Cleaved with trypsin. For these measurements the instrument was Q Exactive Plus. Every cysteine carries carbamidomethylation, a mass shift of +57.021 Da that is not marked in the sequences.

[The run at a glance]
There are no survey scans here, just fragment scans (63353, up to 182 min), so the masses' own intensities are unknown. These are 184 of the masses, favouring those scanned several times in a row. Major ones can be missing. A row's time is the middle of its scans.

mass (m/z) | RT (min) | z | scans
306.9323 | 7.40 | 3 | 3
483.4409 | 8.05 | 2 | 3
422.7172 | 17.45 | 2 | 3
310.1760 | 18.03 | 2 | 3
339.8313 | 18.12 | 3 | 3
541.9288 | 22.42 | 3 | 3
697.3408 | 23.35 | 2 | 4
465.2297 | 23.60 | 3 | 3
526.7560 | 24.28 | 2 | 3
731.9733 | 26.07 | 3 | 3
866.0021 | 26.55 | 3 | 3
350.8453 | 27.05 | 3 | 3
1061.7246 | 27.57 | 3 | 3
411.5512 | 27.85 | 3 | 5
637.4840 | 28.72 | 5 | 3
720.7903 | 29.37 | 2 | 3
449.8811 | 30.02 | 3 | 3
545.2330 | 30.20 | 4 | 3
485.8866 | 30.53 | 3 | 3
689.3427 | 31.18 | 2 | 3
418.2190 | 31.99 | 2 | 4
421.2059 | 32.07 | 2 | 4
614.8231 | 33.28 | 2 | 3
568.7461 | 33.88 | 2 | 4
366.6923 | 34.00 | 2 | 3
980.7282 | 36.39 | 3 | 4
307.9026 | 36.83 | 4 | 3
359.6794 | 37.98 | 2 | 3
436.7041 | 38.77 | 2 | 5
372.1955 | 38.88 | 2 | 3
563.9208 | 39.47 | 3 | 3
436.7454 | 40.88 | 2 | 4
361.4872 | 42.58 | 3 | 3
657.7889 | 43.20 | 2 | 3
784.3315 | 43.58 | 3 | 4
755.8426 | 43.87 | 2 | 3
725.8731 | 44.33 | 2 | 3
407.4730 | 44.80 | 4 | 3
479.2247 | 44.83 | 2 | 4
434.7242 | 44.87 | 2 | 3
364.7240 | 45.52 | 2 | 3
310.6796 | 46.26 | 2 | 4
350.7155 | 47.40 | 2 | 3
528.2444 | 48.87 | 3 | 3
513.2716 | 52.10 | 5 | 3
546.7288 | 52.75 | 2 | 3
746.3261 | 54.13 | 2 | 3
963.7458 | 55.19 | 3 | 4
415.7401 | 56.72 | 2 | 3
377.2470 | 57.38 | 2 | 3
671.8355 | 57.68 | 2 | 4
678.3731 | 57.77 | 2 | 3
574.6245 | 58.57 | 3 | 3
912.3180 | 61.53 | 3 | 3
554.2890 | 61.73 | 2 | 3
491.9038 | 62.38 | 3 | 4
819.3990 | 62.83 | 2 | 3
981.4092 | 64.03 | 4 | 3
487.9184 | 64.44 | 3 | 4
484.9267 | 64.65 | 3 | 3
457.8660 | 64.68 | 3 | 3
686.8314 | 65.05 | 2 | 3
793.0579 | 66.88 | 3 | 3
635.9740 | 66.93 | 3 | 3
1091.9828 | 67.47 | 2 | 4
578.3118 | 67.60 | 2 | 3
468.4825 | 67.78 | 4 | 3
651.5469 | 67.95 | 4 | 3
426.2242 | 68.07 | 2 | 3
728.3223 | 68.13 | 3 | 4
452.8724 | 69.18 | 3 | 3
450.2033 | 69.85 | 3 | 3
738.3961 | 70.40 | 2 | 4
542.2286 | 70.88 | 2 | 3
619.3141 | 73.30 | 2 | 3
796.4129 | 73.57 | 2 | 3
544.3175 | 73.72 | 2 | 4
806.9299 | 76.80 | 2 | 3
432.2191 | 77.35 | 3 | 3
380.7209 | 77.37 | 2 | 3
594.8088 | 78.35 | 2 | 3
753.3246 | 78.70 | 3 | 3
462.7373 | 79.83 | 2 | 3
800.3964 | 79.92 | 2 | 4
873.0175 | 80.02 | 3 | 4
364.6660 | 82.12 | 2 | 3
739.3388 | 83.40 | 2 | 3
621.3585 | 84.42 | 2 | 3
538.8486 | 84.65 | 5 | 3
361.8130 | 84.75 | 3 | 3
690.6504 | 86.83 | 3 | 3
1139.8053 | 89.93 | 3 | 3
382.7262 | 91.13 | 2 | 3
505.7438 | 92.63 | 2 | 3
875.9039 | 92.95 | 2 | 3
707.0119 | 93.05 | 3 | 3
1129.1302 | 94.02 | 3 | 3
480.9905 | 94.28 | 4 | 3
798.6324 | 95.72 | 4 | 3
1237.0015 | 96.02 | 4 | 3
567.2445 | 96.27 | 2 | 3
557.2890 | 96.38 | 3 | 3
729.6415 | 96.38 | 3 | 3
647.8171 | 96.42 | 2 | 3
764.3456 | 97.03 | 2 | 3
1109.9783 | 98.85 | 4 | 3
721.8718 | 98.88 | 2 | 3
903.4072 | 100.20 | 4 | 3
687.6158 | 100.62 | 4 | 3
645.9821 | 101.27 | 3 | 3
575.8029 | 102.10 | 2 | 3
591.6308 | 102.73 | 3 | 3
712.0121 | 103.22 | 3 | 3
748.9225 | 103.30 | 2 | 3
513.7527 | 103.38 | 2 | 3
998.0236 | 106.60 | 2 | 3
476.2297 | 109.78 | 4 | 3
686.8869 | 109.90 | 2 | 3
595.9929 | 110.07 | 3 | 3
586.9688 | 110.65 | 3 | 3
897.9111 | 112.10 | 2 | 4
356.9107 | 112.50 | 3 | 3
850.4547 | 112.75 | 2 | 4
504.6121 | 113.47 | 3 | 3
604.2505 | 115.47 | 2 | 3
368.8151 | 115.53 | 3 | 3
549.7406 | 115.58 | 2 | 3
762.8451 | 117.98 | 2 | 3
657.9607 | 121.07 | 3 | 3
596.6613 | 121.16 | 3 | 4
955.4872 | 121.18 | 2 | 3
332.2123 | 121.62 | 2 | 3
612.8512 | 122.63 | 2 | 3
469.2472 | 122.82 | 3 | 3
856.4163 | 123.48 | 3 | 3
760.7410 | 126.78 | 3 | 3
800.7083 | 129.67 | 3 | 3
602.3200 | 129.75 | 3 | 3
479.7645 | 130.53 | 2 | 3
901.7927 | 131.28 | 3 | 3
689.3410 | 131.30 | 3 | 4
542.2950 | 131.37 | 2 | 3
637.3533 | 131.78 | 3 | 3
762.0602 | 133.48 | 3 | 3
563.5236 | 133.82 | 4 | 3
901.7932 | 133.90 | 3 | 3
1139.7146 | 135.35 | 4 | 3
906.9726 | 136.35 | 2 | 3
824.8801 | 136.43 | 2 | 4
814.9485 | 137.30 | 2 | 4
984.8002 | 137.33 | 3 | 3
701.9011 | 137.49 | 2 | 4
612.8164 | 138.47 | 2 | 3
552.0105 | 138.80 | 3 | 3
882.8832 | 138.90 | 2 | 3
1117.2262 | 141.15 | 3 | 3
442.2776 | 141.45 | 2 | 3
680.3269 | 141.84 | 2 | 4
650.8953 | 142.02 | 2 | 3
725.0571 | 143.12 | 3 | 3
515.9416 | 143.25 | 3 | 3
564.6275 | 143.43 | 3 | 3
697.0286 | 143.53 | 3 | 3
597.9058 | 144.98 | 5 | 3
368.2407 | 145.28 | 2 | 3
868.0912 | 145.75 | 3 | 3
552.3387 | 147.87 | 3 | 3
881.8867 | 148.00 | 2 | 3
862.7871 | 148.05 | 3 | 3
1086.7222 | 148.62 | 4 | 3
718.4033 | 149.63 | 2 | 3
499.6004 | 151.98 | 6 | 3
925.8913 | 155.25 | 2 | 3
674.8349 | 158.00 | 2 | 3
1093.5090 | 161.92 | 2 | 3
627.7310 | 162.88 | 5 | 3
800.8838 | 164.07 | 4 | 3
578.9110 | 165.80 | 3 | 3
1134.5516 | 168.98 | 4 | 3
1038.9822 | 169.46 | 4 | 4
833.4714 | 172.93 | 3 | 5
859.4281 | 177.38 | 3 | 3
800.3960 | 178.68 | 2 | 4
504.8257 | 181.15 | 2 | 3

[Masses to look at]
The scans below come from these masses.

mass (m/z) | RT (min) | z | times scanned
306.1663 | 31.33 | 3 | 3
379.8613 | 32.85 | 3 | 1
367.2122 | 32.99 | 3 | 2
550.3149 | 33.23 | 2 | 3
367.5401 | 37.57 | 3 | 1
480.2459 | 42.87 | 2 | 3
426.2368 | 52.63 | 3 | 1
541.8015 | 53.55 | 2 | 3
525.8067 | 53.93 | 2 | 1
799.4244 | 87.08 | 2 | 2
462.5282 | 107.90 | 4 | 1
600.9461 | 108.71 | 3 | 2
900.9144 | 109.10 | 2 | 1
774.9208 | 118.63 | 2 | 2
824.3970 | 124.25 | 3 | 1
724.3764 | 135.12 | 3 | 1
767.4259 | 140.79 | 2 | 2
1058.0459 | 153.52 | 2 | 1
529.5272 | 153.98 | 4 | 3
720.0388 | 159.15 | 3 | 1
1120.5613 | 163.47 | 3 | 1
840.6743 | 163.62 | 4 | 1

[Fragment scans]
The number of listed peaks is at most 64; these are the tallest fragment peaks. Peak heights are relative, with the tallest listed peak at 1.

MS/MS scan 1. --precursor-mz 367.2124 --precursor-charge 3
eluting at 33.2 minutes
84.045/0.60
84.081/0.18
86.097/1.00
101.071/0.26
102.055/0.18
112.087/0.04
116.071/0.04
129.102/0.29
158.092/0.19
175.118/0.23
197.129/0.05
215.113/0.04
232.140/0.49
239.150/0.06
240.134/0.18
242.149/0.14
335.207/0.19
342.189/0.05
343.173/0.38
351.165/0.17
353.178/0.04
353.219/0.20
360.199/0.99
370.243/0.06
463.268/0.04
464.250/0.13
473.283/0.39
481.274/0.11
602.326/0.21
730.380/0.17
Likeliest peptide: QKLQELQGR - very strong
Marked peaks: {"E-H2O immonium": 84.045, "K-NH3 immonium": 84.081, "L/I immonium": 86.097, "a1": 101.071, "E immonium": 102.055, "R-NH3 immonium": 112.087, "y1-NH3": 158.092, "y1": 175.118, "y2-NH3": 215.113, "y2": 232.140, "b2-H2O": 239.150, "b2-NH3": 240.134, "internal-LQ": 242.149, "y3-H2O": 342.189, "y3-NH3": 343.173, "b3-NH3": 353.219, "y3": 360.199, "b3": 370.243, "y4": 473.283, "b4-NH3": 481.274, "y5": 602.326, "y6": 730.380}

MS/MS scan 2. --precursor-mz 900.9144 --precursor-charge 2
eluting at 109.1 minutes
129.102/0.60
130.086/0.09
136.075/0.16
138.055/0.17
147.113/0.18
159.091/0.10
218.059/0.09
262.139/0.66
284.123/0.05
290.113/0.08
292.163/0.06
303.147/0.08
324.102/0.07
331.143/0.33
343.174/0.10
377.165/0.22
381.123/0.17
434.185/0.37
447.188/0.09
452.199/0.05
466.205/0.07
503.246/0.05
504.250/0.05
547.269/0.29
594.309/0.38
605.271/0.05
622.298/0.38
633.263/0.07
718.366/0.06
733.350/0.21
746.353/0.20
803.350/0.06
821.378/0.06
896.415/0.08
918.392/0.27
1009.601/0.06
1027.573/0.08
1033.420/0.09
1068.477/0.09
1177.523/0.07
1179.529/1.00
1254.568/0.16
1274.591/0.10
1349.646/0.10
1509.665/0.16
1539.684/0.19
Likeliest peptide: KYCGLPGEYWLGN[+0.9840]DK - very strong
Marked peaks: {"y1-H2O": 129.102, "y1-NH3": 130.086, "Y immonium": 136.075, "y1": 147.113, "W immonium": 159.091, "internal-CG": 218.059, "y2": 262.139, "internal-PGE": 284.123, "b2": 292.163, "internal-YC": 324.102, "internal-CGL": 331.143, "y3": 377.165, "internal-YCG": 381.123, "y4": 434.185, "internal-PGEY": 447.188, "b3": 452.199, "y5": 547.269, "a5": 594.309, "b5-NH3": 605.271, "b5": 622.298, "internal-PGEYW": 633.263, "y6": 733.350, "internal-PGEYWL": 746.353, "y7": 896.415, "b9": 1068.477, "y10": 1179.529, "b10": 1254.568, "y11-H2O": 1274.591, "y12": 1349.646, "y13": 1509.665, "b13": 1539.684}

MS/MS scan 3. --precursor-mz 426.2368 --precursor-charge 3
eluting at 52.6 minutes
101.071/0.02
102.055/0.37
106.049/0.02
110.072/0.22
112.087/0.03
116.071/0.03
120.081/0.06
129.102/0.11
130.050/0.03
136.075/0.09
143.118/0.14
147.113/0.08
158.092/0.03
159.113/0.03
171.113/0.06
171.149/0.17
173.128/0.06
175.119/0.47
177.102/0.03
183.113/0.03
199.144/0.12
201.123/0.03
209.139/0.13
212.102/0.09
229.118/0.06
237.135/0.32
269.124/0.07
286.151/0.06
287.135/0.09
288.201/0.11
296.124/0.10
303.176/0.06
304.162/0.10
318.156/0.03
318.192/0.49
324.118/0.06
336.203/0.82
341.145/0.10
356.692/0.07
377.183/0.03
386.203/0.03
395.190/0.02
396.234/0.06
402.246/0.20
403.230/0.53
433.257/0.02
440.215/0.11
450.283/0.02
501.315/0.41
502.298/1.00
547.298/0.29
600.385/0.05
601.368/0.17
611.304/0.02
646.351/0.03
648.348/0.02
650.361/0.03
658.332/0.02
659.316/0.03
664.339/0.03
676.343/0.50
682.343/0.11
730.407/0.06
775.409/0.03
Likeliest peptide: HVVPNEVVVQ[+0.9840]R - very strong
Marked peaks: {"E immonium": 102.055, "H immonium": 110.072, "R-NH3 immonium": 112.087, "y1-NH3": 158.092, "internal-VV-CO": 171.149, "y1": 175.119, "internal-VV": 199.144, "internal-EV-CO": 201.123, "a2": 209.139, "internal-PN": 212.102, "internal-EV": 229.118, "b2": 237.135, "y2-H2O": 286.151, "y2-NH3": 287.135, "y2": 304.162, "b3-H2O": 318.192, "b3": 336.203, "internal-PNE": 341.145, "y3-NH3": 386.203, "y3": 403.230, "b4": 433.257, "internal-VPNE": 440.215, "y4": 502.298, "b5": 547.298, "y5": 601.368, "a6": 648.348, "b6-H2O": 658.332, "b6-NH3": 659.316, "b6": 676.343, "y6": 730.407, "b7": 775.409}

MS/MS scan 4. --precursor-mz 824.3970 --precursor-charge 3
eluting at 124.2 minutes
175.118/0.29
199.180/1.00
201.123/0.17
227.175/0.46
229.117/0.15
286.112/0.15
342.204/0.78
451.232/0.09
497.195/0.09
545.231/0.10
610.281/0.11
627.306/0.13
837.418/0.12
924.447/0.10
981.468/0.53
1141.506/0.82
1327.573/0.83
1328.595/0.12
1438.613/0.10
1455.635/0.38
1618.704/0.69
Likeliest peptide: ILDLGNNIYQWCGSGSNKFER - very strong
Marked peaks: {"y1": 175.118, "a2": 199.180, "internal-LD-CO": 201.123, "b2": 227.175, "internal-LD": 229.117, "internal-GNN": 286.112, "b3": 342.204, "y3": 451.232, "y7": 837.418, "y8": 924.447, "y9": 981.468, "y10": 1141.506, "y11": 1327.573, "y12-NH3": 1438.613, "y12": 1455.635, "y13": 1618.704}

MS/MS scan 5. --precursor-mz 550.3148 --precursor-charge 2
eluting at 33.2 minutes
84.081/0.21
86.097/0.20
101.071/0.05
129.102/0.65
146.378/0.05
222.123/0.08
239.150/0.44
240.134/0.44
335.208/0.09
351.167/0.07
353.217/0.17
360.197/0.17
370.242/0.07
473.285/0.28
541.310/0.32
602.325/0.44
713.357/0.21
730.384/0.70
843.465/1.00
Same neutral mass as scan 1, at another charge and at about the same time. Shared peaks include that scan's b3, y3, y4, y5 and y6.
Likeliest peptide: QKLQELQGR - very strong
Marked peaks: {"K-NH3 immonium": 84.081, "L/I immonium": 86.097, "a1": 101.071, "b2-H2O": 239.150, "b2-NH3": 240.134, "b3-NH3": 353.217, "y3": 360.197, "b3": 370.242, "y4": 473.285, "prec-H2O++": 541.310, "y5": 602.325, "y6-NH3": 713.357, "y6": 730.384, "y7": 843.465}

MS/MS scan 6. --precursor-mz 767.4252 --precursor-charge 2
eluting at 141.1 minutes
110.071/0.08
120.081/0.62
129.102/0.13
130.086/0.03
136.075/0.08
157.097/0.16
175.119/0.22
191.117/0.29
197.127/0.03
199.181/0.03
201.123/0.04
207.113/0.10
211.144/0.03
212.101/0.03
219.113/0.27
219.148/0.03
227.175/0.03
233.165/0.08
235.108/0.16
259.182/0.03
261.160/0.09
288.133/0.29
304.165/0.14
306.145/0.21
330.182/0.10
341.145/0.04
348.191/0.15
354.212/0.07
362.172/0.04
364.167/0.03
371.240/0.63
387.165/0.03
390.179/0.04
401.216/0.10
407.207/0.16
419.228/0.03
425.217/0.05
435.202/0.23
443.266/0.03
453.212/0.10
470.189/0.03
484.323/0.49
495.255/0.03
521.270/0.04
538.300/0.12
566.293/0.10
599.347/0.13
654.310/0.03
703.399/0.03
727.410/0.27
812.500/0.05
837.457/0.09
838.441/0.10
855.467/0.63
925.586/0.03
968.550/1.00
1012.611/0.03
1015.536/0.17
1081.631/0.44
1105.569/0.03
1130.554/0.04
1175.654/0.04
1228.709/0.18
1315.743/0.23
Likeliest peptide: AFSFIIQQDIPVR - very strong
Marked peaks: {"F immonium": 120.081, "y1": 175.119, "a2": 191.117, "internal-PV": 197.127, "internal-II-CO": 199.181, "internal-FS-CO": 207.113, "internal-IP": 211.144, "b2": 219.113, "internal-II": 227.175, "internal-FI-CO": 233.165, "internal-FS": 235.108, "internal-FI": 261.160, "b3-H2O": 288.133, "b3": 306.145, "internal-SFI-H2O": 330.182, "internal-SFI": 348.191, "y3-NH3": 354.212, "y3": 371.240, "y7-H2O++": 419.228, "a4": 425.217, "b4-H2O": 435.202, "b4": 453.212, "y4": 484.323, "a5": 538.300, "b5": 566.293, "y5": 599.347, "y6": 727.410, "y7-H2O": 837.457, "y7-NH3": 838.441, "y7": 855.467, "y8": 968.550, "y9": 1081.631, "y10": 1228.709, "y11": 1315.743}

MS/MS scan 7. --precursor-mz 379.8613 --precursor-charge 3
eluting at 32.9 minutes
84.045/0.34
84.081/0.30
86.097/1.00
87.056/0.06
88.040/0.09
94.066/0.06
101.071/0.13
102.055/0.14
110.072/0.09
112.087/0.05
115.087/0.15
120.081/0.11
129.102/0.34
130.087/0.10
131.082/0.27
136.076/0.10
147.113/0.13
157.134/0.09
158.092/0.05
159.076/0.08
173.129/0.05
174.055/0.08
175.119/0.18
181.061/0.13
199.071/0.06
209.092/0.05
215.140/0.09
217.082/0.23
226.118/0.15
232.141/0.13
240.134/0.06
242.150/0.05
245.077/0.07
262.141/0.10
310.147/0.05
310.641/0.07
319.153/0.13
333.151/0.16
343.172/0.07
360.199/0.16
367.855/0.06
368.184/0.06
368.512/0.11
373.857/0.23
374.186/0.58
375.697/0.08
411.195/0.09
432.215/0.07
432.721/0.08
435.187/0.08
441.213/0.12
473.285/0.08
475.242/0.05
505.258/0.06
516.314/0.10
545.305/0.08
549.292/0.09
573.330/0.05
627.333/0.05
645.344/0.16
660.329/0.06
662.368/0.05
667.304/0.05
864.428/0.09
Relative to scan 1, this peptide measures about 37.95 Da heavier. Shared peaks include that scan's y1, y2, y3 and y4.
Likeliest peptide: QKLQELQGR, carrying a calcium ion in place of two protons (+37.947 Da) at an undetermined site - strong
Marked peaks: {"Q-NH3 immonium": 84.045, "K-NH3 immonium": 84.081, "L/I immonium": 86.097, "a1": 101.071, "R-NH3 immonium": 112.087, "b2-H2O++": 120.081, "y1-NH3": 158.092, "y1": 175.119, "y2": 232.141, "b2-NH3": 240.134, "b5++": 333.151, "y3-NH3": 343.172, "y3": 360.199, "prec-H2O+++": 373.857, "prec-NH3+++": 374.186, "y7++": 441.213, "y4": 473.285, "y8++": 505.258}

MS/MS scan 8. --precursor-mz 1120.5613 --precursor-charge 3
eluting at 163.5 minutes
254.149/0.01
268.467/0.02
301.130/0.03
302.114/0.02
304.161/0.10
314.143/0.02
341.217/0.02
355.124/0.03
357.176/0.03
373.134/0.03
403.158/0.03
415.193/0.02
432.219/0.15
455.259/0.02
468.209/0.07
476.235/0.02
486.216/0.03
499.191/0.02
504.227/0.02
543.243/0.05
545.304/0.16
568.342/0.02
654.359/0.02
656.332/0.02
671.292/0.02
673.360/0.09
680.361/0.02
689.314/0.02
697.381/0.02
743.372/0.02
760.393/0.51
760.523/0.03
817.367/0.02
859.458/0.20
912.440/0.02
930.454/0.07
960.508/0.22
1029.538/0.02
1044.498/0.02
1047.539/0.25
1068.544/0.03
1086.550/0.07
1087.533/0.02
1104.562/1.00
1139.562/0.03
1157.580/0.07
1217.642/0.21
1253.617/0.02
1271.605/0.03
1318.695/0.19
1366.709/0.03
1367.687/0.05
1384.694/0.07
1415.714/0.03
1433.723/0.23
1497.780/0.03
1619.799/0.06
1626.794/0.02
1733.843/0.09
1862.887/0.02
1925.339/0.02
Likeliest peptide: ESSSLGQQLNLNLLENWDTLGSTVSQLQER - very strong
Marked peaks: {"internal-NW": 301.130, "internal-WD": 302.114, "y2": 304.161, "internal-GQQ": 314.143, "internal-LNL": 341.217, "internal-LEN": 357.176, "b4-H2O": 373.134, "internal-WDT": 403.158, "y3-NH3": 415.193, "y3": 432.219, "internal-LNLN": 455.259, "a5": 476.235, "b5-H2O": 486.216, "b5": 504.227, "b6-H2O": 543.243, "y4": 545.304, "y5-NH3": 656.332, "b7-H2O": 671.292, "y5": 673.360, "b7": 689.314, "y6-NH3": 743.372, "y6": 760.393, "b8": 817.367, "y7": 859.458, "b9-H2O": 912.440, "b9": 930.454, "y8": 960.508, "y9-H2O": 1029.538, "b10": 1044.498, "y9": 1047.539, "y10-H2O": 1086.550, "y10-NH3": 1087.533, "y10": 1104.562, "b11-H2O": 1139.562, "b11": 1157.580, "y11": 1217.642, "b12-H2O": 1253.617, "b12": 1271.605, "y12": 1318.695, "b13-H2O": 1366.709, "b13-NH3": 1367.687, "b13": 1384.694, "y13-H2O": 1415.714, "y13": 1433.723, "b14": 1497.780, "y14": 1619.799, "y15": 1733.843, "y16": 1862.887}

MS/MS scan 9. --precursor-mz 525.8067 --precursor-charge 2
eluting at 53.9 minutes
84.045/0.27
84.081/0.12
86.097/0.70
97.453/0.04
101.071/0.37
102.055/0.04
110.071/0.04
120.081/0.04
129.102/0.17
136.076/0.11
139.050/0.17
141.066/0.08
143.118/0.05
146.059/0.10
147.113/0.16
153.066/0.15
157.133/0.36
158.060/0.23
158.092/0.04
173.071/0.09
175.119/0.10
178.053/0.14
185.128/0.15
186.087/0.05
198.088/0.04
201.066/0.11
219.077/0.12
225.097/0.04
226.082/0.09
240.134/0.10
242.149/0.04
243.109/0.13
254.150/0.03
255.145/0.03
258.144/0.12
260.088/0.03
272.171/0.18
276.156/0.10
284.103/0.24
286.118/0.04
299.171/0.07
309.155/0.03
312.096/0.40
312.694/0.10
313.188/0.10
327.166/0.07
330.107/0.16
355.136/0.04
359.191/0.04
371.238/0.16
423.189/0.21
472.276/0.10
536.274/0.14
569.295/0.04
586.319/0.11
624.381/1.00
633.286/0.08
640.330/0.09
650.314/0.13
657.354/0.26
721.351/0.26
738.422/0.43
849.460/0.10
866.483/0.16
Likeliest peptide: ALQNPGVVPR - very strong
Marked peaks: {"Q-NH3 immonium": 84.045, "L/I immonium": 86.097, "Q immonium": 101.071, "a2": 157.133, "y1-NH3": 158.092, "y1": 175.119, "b2": 185.128, "internal-PGV": 254.150, "y2-NH3": 255.145, "y2": 272.171, "y6++": 312.694, "b3": 313.188, "y3": 371.238, "y6": 624.381, "y7": 738.422, "y8-NH3": 849.460, "y8": 866.483}

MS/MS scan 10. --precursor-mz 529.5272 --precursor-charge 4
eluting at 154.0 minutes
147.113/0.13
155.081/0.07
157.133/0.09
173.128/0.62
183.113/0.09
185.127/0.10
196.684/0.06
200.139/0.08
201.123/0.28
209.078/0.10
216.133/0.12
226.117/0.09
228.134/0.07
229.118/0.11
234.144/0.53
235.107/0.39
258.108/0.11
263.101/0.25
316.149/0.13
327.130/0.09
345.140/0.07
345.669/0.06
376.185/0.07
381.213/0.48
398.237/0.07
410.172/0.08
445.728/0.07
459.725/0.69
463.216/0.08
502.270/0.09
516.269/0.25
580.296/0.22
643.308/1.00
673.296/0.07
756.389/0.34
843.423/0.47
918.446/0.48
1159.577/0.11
Likeliest peptide: LDHTHSLNIAGLSLDFFSK - very strong
Marked peaks: {"y1": 147.113, "internal-IA-CO": 157.133, "internal-IA": 185.127, "internal-LN-CO": 200.139, "a2": 201.123, "y2-H2O": 216.133, "internal-LN": 228.134, "b2": 229.118, "y2": 234.144, "internal-FS": 235.107, "internal-DF": 263.101, "internal-SLD": 316.149, "internal-LDF": 376.185, "y3": 381.213, "internal-DFF": 410.172, "b8++": 459.725, "internal-SLDF": 463.216, "b9++": 516.269, "b11++": 580.296, "y5": 643.308, "y6": 756.389, "y7": 843.423, "b8": 918.446, "b11": 1159.577}

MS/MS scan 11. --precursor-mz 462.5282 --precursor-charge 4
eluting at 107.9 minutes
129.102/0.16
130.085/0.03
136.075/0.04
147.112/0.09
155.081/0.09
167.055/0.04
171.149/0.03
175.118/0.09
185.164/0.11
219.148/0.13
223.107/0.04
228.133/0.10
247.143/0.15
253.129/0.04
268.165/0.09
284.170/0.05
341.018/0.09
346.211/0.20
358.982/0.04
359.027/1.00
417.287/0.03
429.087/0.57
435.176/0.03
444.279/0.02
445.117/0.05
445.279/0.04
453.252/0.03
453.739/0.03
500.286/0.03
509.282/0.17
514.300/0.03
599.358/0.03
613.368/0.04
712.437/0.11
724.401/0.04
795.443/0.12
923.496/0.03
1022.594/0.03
Likeliest peptide: FVVVPGIIVQASKPQHK - very strong
Marked peaks: {"y1-H2O": 129.102, "y1-NH3": 130.085, "y1": 147.112, "a2": 219.148, "b2": 247.143, "internal-PGI": 268.165, "y2": 284.170, "b3": 346.211, "a4": 417.287, "b4": 445.279, "y8-H2O++": 453.252, "y8-NH3++": 453.739, "y4": 509.282, "b6": 599.358, "b7": 712.437, "y6": 724.401, "y7": 795.443, "y8": 923.496}

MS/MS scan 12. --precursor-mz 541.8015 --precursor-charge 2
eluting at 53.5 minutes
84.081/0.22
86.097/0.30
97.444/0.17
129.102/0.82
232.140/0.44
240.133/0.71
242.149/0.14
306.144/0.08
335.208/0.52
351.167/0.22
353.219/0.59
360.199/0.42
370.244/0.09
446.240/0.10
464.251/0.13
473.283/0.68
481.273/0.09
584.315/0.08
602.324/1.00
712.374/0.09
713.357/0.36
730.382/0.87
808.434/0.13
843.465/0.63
Against scan 5, the neutral mass is about 17.03 Da lighter. Recurring here: that scan's y3, y4, y5, y6 and y7. Moved by the same mass: scan 5's b3 to 353.219.
Likeliest peptide: [-17.0265]-QKLQELQGR - very strong
Marked peaks: {"K-NH3 immonium": 84.081, "L/I immonium": 86.097, "y2": 232.140, "b2": 240.133, "internal-LQ": 242.149, "b3-H2O": 335.208, "b3": 353.219, "y3": 360.199, "internal-KLQ": 370.244, "b4-NH3": 464.251, "y4": 473.283, "b4": 481.273, "y5-H2O": 584.315, "y5": 602.324, "y6-H2O": 712.374, "y6-NH3": 713.357, "y6": 730.382, "y7": 843.465}

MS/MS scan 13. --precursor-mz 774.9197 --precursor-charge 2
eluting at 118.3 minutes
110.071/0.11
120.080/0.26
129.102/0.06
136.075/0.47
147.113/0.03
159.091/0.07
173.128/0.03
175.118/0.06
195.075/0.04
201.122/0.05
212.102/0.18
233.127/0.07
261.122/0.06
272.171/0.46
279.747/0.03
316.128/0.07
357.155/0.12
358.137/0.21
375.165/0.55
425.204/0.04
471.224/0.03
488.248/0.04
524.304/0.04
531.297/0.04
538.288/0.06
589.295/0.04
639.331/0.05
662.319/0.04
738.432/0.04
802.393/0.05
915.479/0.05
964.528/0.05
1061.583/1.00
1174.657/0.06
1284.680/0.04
Likeliest peptide: NPYLPPETITYLK - very strong
Marked peaks: {"y1-H2O": 129.102, "Y immonium": 136.075, "y1": 147.113, "b2-NH3": 195.075, "b2": 212.102, "internal-PY-CO": 233.127, "internal-PY": 261.122, "b3-H2O": 357.155, "b3-NH3": 358.137, "b3": 375.165, "internal-PPET": 425.204, "b4-NH3": 471.224, "b4": 488.248, "y4": 524.304, "y9++": 531.297, "internal-PPETI": 538.288, "internal-PPETIT": 639.331, "y6": 738.432, "y8": 964.528, "y9": 1061.583, "y10": 1174.657}

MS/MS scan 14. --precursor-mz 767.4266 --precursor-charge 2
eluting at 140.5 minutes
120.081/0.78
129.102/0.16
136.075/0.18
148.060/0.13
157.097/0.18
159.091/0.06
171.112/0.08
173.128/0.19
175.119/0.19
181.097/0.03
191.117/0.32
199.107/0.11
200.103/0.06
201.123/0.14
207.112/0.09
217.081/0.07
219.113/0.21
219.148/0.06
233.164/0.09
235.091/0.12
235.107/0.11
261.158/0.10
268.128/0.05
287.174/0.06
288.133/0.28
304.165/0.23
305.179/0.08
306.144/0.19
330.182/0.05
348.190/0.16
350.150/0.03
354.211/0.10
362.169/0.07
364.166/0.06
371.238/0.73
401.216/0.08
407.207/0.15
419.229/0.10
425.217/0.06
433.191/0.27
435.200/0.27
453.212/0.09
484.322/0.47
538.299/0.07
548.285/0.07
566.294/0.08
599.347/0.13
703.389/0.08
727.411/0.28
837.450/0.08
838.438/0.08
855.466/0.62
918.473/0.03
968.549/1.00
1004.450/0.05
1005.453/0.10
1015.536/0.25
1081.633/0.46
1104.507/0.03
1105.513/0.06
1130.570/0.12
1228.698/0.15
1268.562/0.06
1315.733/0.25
Same precursor as scan 6. Shared peaks include scan 6's y4, y5, y6, y7, y8, y9, y10 and y11.
Likeliest peptide: AFSFIIQQDIPVR - very strong
Marked peaks: {"F immonium": 120.081, "y1": 175.119, "a2": 191.117, "internal-FS-CO": 207.112, "b2": 219.113, "internal-FI-CO": 233.164, "internal-FS": 235.107, "internal-FI": 261.158, "b3-H2O": 288.133, "b3": 306.144, "internal-SFI-H2O": 330.182, "internal-SFI": 348.190, "y3-NH3": 354.211, "y3": 371.238, "y7-H2O++": 419.229, "a4": 425.217, "b4-H2O": 435.200, "b4": 453.212, "y4": 484.322, "a5": 538.299, "b5-H2O": 548.285, "b5": 566.294, "y5": 599.347, "y6": 727.411, "y7-H2O": 837.450, "y7-NH3": 838.438, "y7": 855.466, "b8-NH3": 918.473, "y8": 968.549, "y9": 1081.633, "y10": 1228.698, "y11": 1315.733}

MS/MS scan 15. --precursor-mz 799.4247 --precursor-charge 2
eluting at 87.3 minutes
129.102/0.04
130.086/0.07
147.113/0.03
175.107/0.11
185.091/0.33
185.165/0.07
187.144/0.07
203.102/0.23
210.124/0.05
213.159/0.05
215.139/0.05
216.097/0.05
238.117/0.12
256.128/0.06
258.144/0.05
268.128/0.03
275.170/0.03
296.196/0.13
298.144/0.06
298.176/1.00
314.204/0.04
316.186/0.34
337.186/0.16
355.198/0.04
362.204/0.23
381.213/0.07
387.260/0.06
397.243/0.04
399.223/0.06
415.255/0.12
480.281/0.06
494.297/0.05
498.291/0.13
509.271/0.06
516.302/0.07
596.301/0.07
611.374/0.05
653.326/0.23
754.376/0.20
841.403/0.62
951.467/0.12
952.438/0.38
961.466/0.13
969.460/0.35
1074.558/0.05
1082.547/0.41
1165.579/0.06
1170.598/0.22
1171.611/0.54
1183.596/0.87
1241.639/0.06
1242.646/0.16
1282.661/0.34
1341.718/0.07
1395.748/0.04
Likeliest peptide: TTLVTIQSTGSFSQK - very strong
Marked peaks: {"y1-H2O": 129.102, "y1-NH3": 130.086, "y1": 147.113, "a2": 175.107, "b2-H2O": 185.091, "internal-LV-CO": 185.165, "internal-TL-CO": 187.144, "b2": 203.102, "internal-LV": 213.159, "internal-TL": 215.139, "internal-QS": 216.097, "y2-NH3": 258.144, "y2": 275.170, "b3-H2O": 298.176, "b3": 316.186, "y3": 362.204, "a4": 387.260, "b4-H2O": 397.243, "b4": 415.255, "b5-H2O": 498.291, "y4": 509.271, "b5": 516.302, "y5": 596.301, "b6-H2O": 611.374, "y6": 653.326, "y7": 754.376, "y8": 841.403, "y9-NH3": 952.438, "y9": 969.460, "y10": 1082.547, "y11-H2O": 1165.579, "y11": 1183.596, "y12": 1282.661, "y13": 1395.748}

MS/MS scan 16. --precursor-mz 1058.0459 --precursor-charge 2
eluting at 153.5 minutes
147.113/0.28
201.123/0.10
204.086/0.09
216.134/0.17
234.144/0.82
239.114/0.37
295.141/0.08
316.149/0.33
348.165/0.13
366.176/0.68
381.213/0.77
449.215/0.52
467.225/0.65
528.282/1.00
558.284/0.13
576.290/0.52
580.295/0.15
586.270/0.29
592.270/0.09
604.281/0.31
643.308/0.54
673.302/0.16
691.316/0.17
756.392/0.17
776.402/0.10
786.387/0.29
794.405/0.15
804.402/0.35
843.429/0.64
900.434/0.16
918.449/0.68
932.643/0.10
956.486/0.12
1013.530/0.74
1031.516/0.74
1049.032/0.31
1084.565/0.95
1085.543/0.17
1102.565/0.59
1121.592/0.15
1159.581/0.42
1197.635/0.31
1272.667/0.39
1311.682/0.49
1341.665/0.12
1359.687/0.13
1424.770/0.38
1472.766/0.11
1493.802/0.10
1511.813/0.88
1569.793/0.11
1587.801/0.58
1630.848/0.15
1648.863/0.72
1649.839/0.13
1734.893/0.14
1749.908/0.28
Same neutral mass as scan 10, at another charge and at about the same time. Shared peaks include scan 10's b11, b11++, y1, y2, y3, y5, y6 and y7.
Likeliest peptide: LDHTHSLNIAGLSLDFFSK - very strong
Marked peaks: {"y1": 147.113, "a2": 201.123, "y2-H2O": 216.134, "y2": 234.144, "internal-HT": 239.114, "internal-FF": 295.141, "internal-SLD": 316.149, "b3-H2O": 348.165, "b3": 366.176, "y3": 381.213, "b4-H2O": 449.215, "b4": 467.225, "y4": 528.282, "a5": 576.290, "b11++": 580.295, "b5-H2O": 586.270, "b5": 604.281, "y5": 643.308, "b6-H2O": 673.302, "b6": 691.316, "y6": 756.392, "a7": 776.402, "b7-H2O": 786.387, "b15++": 794.405, "b7": 804.402, "y7": 843.429, "b8-H2O": 900.434, "b8": 918.449, "y9": 1013.530, "b9": 1031.516, "prec-H2O++": 1049.032, "y10": 1084.565, "b10-NH3": 1085.543, "b10": 1102.565, "b11": 1159.581, "y11": 1197.635, "b12": 1272.667, "y12": 1311.682, "b13-H2O": 1341.665, "b13": 1359.687, "y13": 1424.770, "b14": 1472.766, "y14-H2O": 1493.802, "y14": 1511.813, "b15-H2O": 1569.793, "b15": 1587.801, "y15-H2O": 1630.848, "y15": 1648.863, "b16": 1734.893, "y16": 1749.908}

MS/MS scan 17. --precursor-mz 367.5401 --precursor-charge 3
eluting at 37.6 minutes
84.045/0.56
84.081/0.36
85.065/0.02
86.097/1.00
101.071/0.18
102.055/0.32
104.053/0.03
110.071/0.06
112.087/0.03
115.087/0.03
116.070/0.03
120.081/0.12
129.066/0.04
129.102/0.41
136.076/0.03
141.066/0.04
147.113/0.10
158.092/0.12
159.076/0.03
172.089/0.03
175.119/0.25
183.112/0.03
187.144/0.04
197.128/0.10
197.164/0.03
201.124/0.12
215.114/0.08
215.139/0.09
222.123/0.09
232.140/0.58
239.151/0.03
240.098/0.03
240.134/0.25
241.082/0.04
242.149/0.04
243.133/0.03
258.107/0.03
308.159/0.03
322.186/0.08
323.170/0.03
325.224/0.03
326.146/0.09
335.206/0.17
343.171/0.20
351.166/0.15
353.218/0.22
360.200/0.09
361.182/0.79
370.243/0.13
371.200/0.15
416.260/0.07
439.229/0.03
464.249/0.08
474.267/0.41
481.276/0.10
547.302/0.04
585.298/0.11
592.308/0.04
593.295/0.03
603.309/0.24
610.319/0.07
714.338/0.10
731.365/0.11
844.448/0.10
Against scan 1, the neutral mass is about 0.98 Da heavier. The peaks in common include scan 1's b3, y1 and y2. Moved by the same mass: scan 1's y3 to 361.182, y4 to 474.267, y5 to 603.309, y6 to 731.365.
Likeliest peptide: QKLQELQ[+0.9840]GR - very strong
Marked peaks: {"E-H2O immonium": 84.045, "K-NH3 immonium": 84.081, "L/I immonium": 86.097, "a1": 101.071, "E immonium": 102.055, "R-NH3 immonium": 112.087, "b2-H2O++": 120.081, "y1-NH3": 158.092, "y1": 175.119, "y2-NH3": 215.114, "internal-EL-CO": 215.139, "y2": 232.140, "b2-H2O": 239.151, "internal-QE-H2O": 240.098, "b2-NH3": 240.134, "internal-LQ": 242.149, "internal-EL": 243.133, "internal-QE": 258.107, "y3-H2O": 343.171, "b3-NH3": 353.218, "y3": 361.182, "b3": 370.243, "y4": 474.267, "b4-NH3": 481.276, "y5-H2O": 585.298, "y5": 603.309, "b5-NH3": 610.319, "y6-NH3": 714.338, "y6": 731.365, "y7": 844.448}

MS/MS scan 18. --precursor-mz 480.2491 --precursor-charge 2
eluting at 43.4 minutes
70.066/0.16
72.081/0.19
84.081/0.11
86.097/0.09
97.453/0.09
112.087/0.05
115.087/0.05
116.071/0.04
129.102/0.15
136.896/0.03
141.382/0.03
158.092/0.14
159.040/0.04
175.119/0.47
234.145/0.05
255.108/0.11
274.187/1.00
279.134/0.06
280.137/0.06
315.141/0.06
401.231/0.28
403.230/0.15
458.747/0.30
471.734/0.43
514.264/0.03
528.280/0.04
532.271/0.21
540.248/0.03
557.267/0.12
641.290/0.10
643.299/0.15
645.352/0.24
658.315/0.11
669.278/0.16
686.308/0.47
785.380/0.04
Likeliest peptide: [+43.0058]-DRLEEVR - strong
Marked peaks: {"V immonium": 72.081, "L/I immonium": 86.097, "R-NH3 immonium": 112.087, "y1-NH3": 158.092, "b1": 159.040, "y1": 175.119, "y2": 274.187, "b4++": 279.134, "b2": 315.141, "y6++": 401.231, "y3": 403.230, "prec-NH3++": 471.734, "y4-H2O": 514.264, "internal-RLEE": 528.280, "y4": 532.271, "b4-NH3": 540.248, "b4": 557.267, "y5": 645.352, "a5": 658.315, "b5-NH3": 669.278, "b5": 686.308, "b6": 785.380}

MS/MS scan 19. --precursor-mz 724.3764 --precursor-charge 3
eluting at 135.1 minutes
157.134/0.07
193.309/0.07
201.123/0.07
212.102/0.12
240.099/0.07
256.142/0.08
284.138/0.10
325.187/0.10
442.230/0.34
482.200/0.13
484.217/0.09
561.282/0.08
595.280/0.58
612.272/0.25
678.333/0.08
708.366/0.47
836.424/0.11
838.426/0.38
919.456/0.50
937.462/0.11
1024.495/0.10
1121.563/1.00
Likeliest peptide: SHEQILQTIPWAEQIYSK - strong
Marked peaks: {"internal-PW-CO": 256.142, "internal-PW": 284.138, "internal-AEQI": 442.230, "b4": 482.200, "internal-PWAE": 484.217, "y9++": 561.282, "b5": 595.280, "internal-PWAEQ": 612.272, "b6": 708.366, "b7": 836.424, "y7": 838.426, "b8-H2O": 919.456, "b8": 937.462, "y8": 1024.495, "y9": 1121.563}

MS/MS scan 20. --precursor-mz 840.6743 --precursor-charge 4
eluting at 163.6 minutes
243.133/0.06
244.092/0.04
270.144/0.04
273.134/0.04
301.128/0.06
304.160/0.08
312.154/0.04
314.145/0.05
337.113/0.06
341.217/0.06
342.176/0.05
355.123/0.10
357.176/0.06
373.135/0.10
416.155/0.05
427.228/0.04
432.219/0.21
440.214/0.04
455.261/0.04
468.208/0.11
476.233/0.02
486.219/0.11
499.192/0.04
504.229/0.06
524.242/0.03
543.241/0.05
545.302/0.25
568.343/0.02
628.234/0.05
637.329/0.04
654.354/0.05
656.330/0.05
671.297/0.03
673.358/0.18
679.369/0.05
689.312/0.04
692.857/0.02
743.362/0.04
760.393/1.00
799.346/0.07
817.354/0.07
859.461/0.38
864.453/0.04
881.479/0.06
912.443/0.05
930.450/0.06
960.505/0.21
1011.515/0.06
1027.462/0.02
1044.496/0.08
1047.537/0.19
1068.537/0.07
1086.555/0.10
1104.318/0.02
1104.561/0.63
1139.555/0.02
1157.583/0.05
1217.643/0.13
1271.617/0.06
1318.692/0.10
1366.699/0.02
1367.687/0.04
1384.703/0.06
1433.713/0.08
Same neutral mass as scan 8, in a different charge state and at about the same time. The peaks in common include scan 8's y6, y7, y8, y9, y10, y11, y12 and y13.
Likeliest peptide: ESSSLGQQLNLNLLENWDTLGSTVSQLQER - very strong
Marked peaks: {"internal-LE": 243.133, "internal-EN": 244.092, "internal-NW-CO": 273.134, "internal-NW": 301.128, "y2": 304.160, "internal-GQQ": 314.145, "internal-LNL": 341.217, "internal-NLN": 342.176, "internal-LEN": 357.176, "b4-H2O": 373.135, "internal-NWD": 416.155, "internal-LGQQ": 427.228, "y3": 432.219, "internal-LNLN": 455.261, "a5": 476.233, "b5-H2O": 486.219, "b5": 504.229, "b6-H2O": 543.241, "y4": 545.302, "y5-NH3": 656.330, "b7-H2O": 671.297, "y5": 673.358, "b7": 689.312, "y6-NH3": 743.362, "y6": 760.393, "y7": 859.461, "b9-H2O": 912.443, "b9": 930.450, "y8": 960.505, "b10-NH3": 1027.462, "b10": 1044.496, "y9": 1047.537, "y10-H2O": 1086.555, "y10": 1104.561, "b11-H2O": 1139.555, "b11": 1157.583, "y11": 1217.643, "b12": 1271.617, "y12": 1318.692, "b13-H2O": 1366.699, "b13-NH3": 1367.687, "b13": 1384.703, "y13": 1433.713}

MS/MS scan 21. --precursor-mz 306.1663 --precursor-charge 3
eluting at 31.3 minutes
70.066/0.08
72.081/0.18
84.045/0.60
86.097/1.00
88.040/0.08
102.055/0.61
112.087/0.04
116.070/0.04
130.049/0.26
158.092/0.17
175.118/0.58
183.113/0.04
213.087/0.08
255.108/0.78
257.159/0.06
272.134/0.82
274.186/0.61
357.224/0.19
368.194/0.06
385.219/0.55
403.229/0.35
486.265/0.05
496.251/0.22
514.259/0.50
Against scan 18, this peptide measures about 43.01 Da lighter. The peaks in common include scan 18's y1, y2 and y3. Shifted by that mass: scan 18's b2 to 272.134, b4 to 514.259.
Likeliest peptide: DRLEEVR - very strong
Marked peaks: {"V immonium": 72.081, "E-H2O immonium": 84.045, "L/I immonium": 86.097, "a1": 88.040, "E immonium": 102.055, "R-NH3 immonium": 112.087, "y1-NH3": 158.092, "y1": 175.118, "b2-NH3": 255.108, "y2-NH3": 257.159, "b2": 272.134, "y2": 274.186, "a3": 357.224, "b3-NH3": 368.194, "b3": 385.219, "y3": 403.229, "a4": 486.265, "b4-H2O": 496.251, "b4": 514.259}

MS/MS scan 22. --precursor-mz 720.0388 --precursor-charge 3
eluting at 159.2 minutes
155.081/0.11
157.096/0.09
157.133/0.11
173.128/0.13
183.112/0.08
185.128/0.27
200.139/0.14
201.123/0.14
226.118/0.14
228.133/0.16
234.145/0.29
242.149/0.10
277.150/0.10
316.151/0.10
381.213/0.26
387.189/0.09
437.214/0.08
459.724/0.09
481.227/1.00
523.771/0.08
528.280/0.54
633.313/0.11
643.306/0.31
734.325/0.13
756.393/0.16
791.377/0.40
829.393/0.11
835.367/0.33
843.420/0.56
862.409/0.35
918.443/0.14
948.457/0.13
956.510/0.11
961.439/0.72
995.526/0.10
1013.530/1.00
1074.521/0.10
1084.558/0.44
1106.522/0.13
Relative to scan 10, this peptide measures about 43.01 Da heavier. Recurring here: scan 10's y2, y3, y5, y6 and y7. Shifted by that mass, divided by the ion's charge: that scan's b8 to 961.439, b8++ to 481.227.
Likeliest peptide: [+43.0058]-LDHTHSLNIAGLSLDFFSK - strong
Marked peaks: {"b1": 157.096, "internal-IA-CO": 157.133, "internal-SL-CO": 173.128, "internal-SL-H2O": 183.112, "internal-IA": 185.128, "internal-LN-CO": 200.139, "internal-SL": 201.123, "internal-LN": 228.133, "y2": 234.145, "internal-IAG": 242.149, "internal-SLD": 316.151, "y3": 381.213, "b8++": 481.227, "y4": 528.280, "y5": 643.306, "b6": 734.325, "y6": 756.393, "b7-H2O": 829.393, "y7": 843.420, "y8": 956.510, "b8": 961.439, "y9-H2O": 995.526, "y9": 1013.530, "b9": 1074.521, "y10": 1084.558}

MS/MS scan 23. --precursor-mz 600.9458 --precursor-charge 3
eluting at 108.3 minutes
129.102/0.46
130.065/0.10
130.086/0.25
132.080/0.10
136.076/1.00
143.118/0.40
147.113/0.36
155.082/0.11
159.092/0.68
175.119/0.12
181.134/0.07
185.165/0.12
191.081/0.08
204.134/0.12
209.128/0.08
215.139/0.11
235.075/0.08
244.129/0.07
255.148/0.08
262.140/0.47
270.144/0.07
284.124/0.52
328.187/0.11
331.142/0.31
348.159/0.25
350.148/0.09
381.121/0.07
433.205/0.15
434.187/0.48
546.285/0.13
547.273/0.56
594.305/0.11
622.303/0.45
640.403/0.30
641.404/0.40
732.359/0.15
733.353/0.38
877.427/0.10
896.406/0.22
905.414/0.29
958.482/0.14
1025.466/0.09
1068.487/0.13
Same neutral mass as scan 2, in a different charge state. Recurring here: scan 2's b5, b9, y1, y2, y4, y5, y6 and y7.
Likeliest peptide: KYCGLPGEYWLGN[+0.9840]DK - very strong
Marked peaks: {"y1-H2O": 129.102, "y1-NH3": 130.086, "Y immonium": 136.076, "y1": 147.113, "internal-PG": 155.082, "W immonium": 159.092, "y2-H2O": 244.129, "y2": 262.140, "internal-PGE": 284.124, "internal-CGL": 331.142, "internal-YW": 350.148, "internal-YCG": 381.121, "y4": 434.187, "y5": 547.273, "a5": 594.305, "b5": 622.303, "y6": 733.353, "a8": 877.427, "y7": 896.406, "b8": 905.414, "y8": 1025.466, "b9": 1068.487}

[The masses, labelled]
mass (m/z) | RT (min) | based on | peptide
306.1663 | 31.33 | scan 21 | DRLEEVR
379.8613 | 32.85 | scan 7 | QKLQELQGR plus a calcium ion in place of two protons (+37.947 Da), site not determined
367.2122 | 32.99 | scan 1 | QKLQELQGR
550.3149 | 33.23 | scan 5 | QKLQELQGR
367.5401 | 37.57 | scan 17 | QKLQELQ[+0.9840]GR
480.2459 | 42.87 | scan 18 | [+43.0058]-DRLEEVR
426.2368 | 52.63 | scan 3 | HVVPNEVVVQ[+0.9840]R
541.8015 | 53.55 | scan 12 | [-17.0265]-QKLQELQGR
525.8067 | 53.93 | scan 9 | ALQNPGVVPR
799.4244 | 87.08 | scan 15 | TTLVTIQSTGSFSQK
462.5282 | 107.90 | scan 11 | FVVVPGIIVQASKPQHK
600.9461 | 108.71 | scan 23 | KYCGLPGEYWLGN[+0.9840]DK
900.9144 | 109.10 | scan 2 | KYCGLPGEYWLGN[+0.9840]DK
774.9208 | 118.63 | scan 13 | NPYLPPETITYLK
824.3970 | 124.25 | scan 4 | ILDLGNNIYQWCGSGSNKFER
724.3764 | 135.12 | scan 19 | SHEQILQTIPWAEQIYSK
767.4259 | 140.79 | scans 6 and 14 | AFSFIIQQDIPVR
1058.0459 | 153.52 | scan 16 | LDHTHSLNIAGLSLDFFSK
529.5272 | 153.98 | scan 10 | LDHTHSLNIAGLSLDFFSK
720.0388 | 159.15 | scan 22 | [+43.0058]-LDHTHSLNIAGLSLDFFSK
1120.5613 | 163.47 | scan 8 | ESSSLGQQLNLNLLENWDTLGSTVSQLQER
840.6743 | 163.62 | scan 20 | ESSSLGQQLNLNLLENWDTLGSTVSQLQER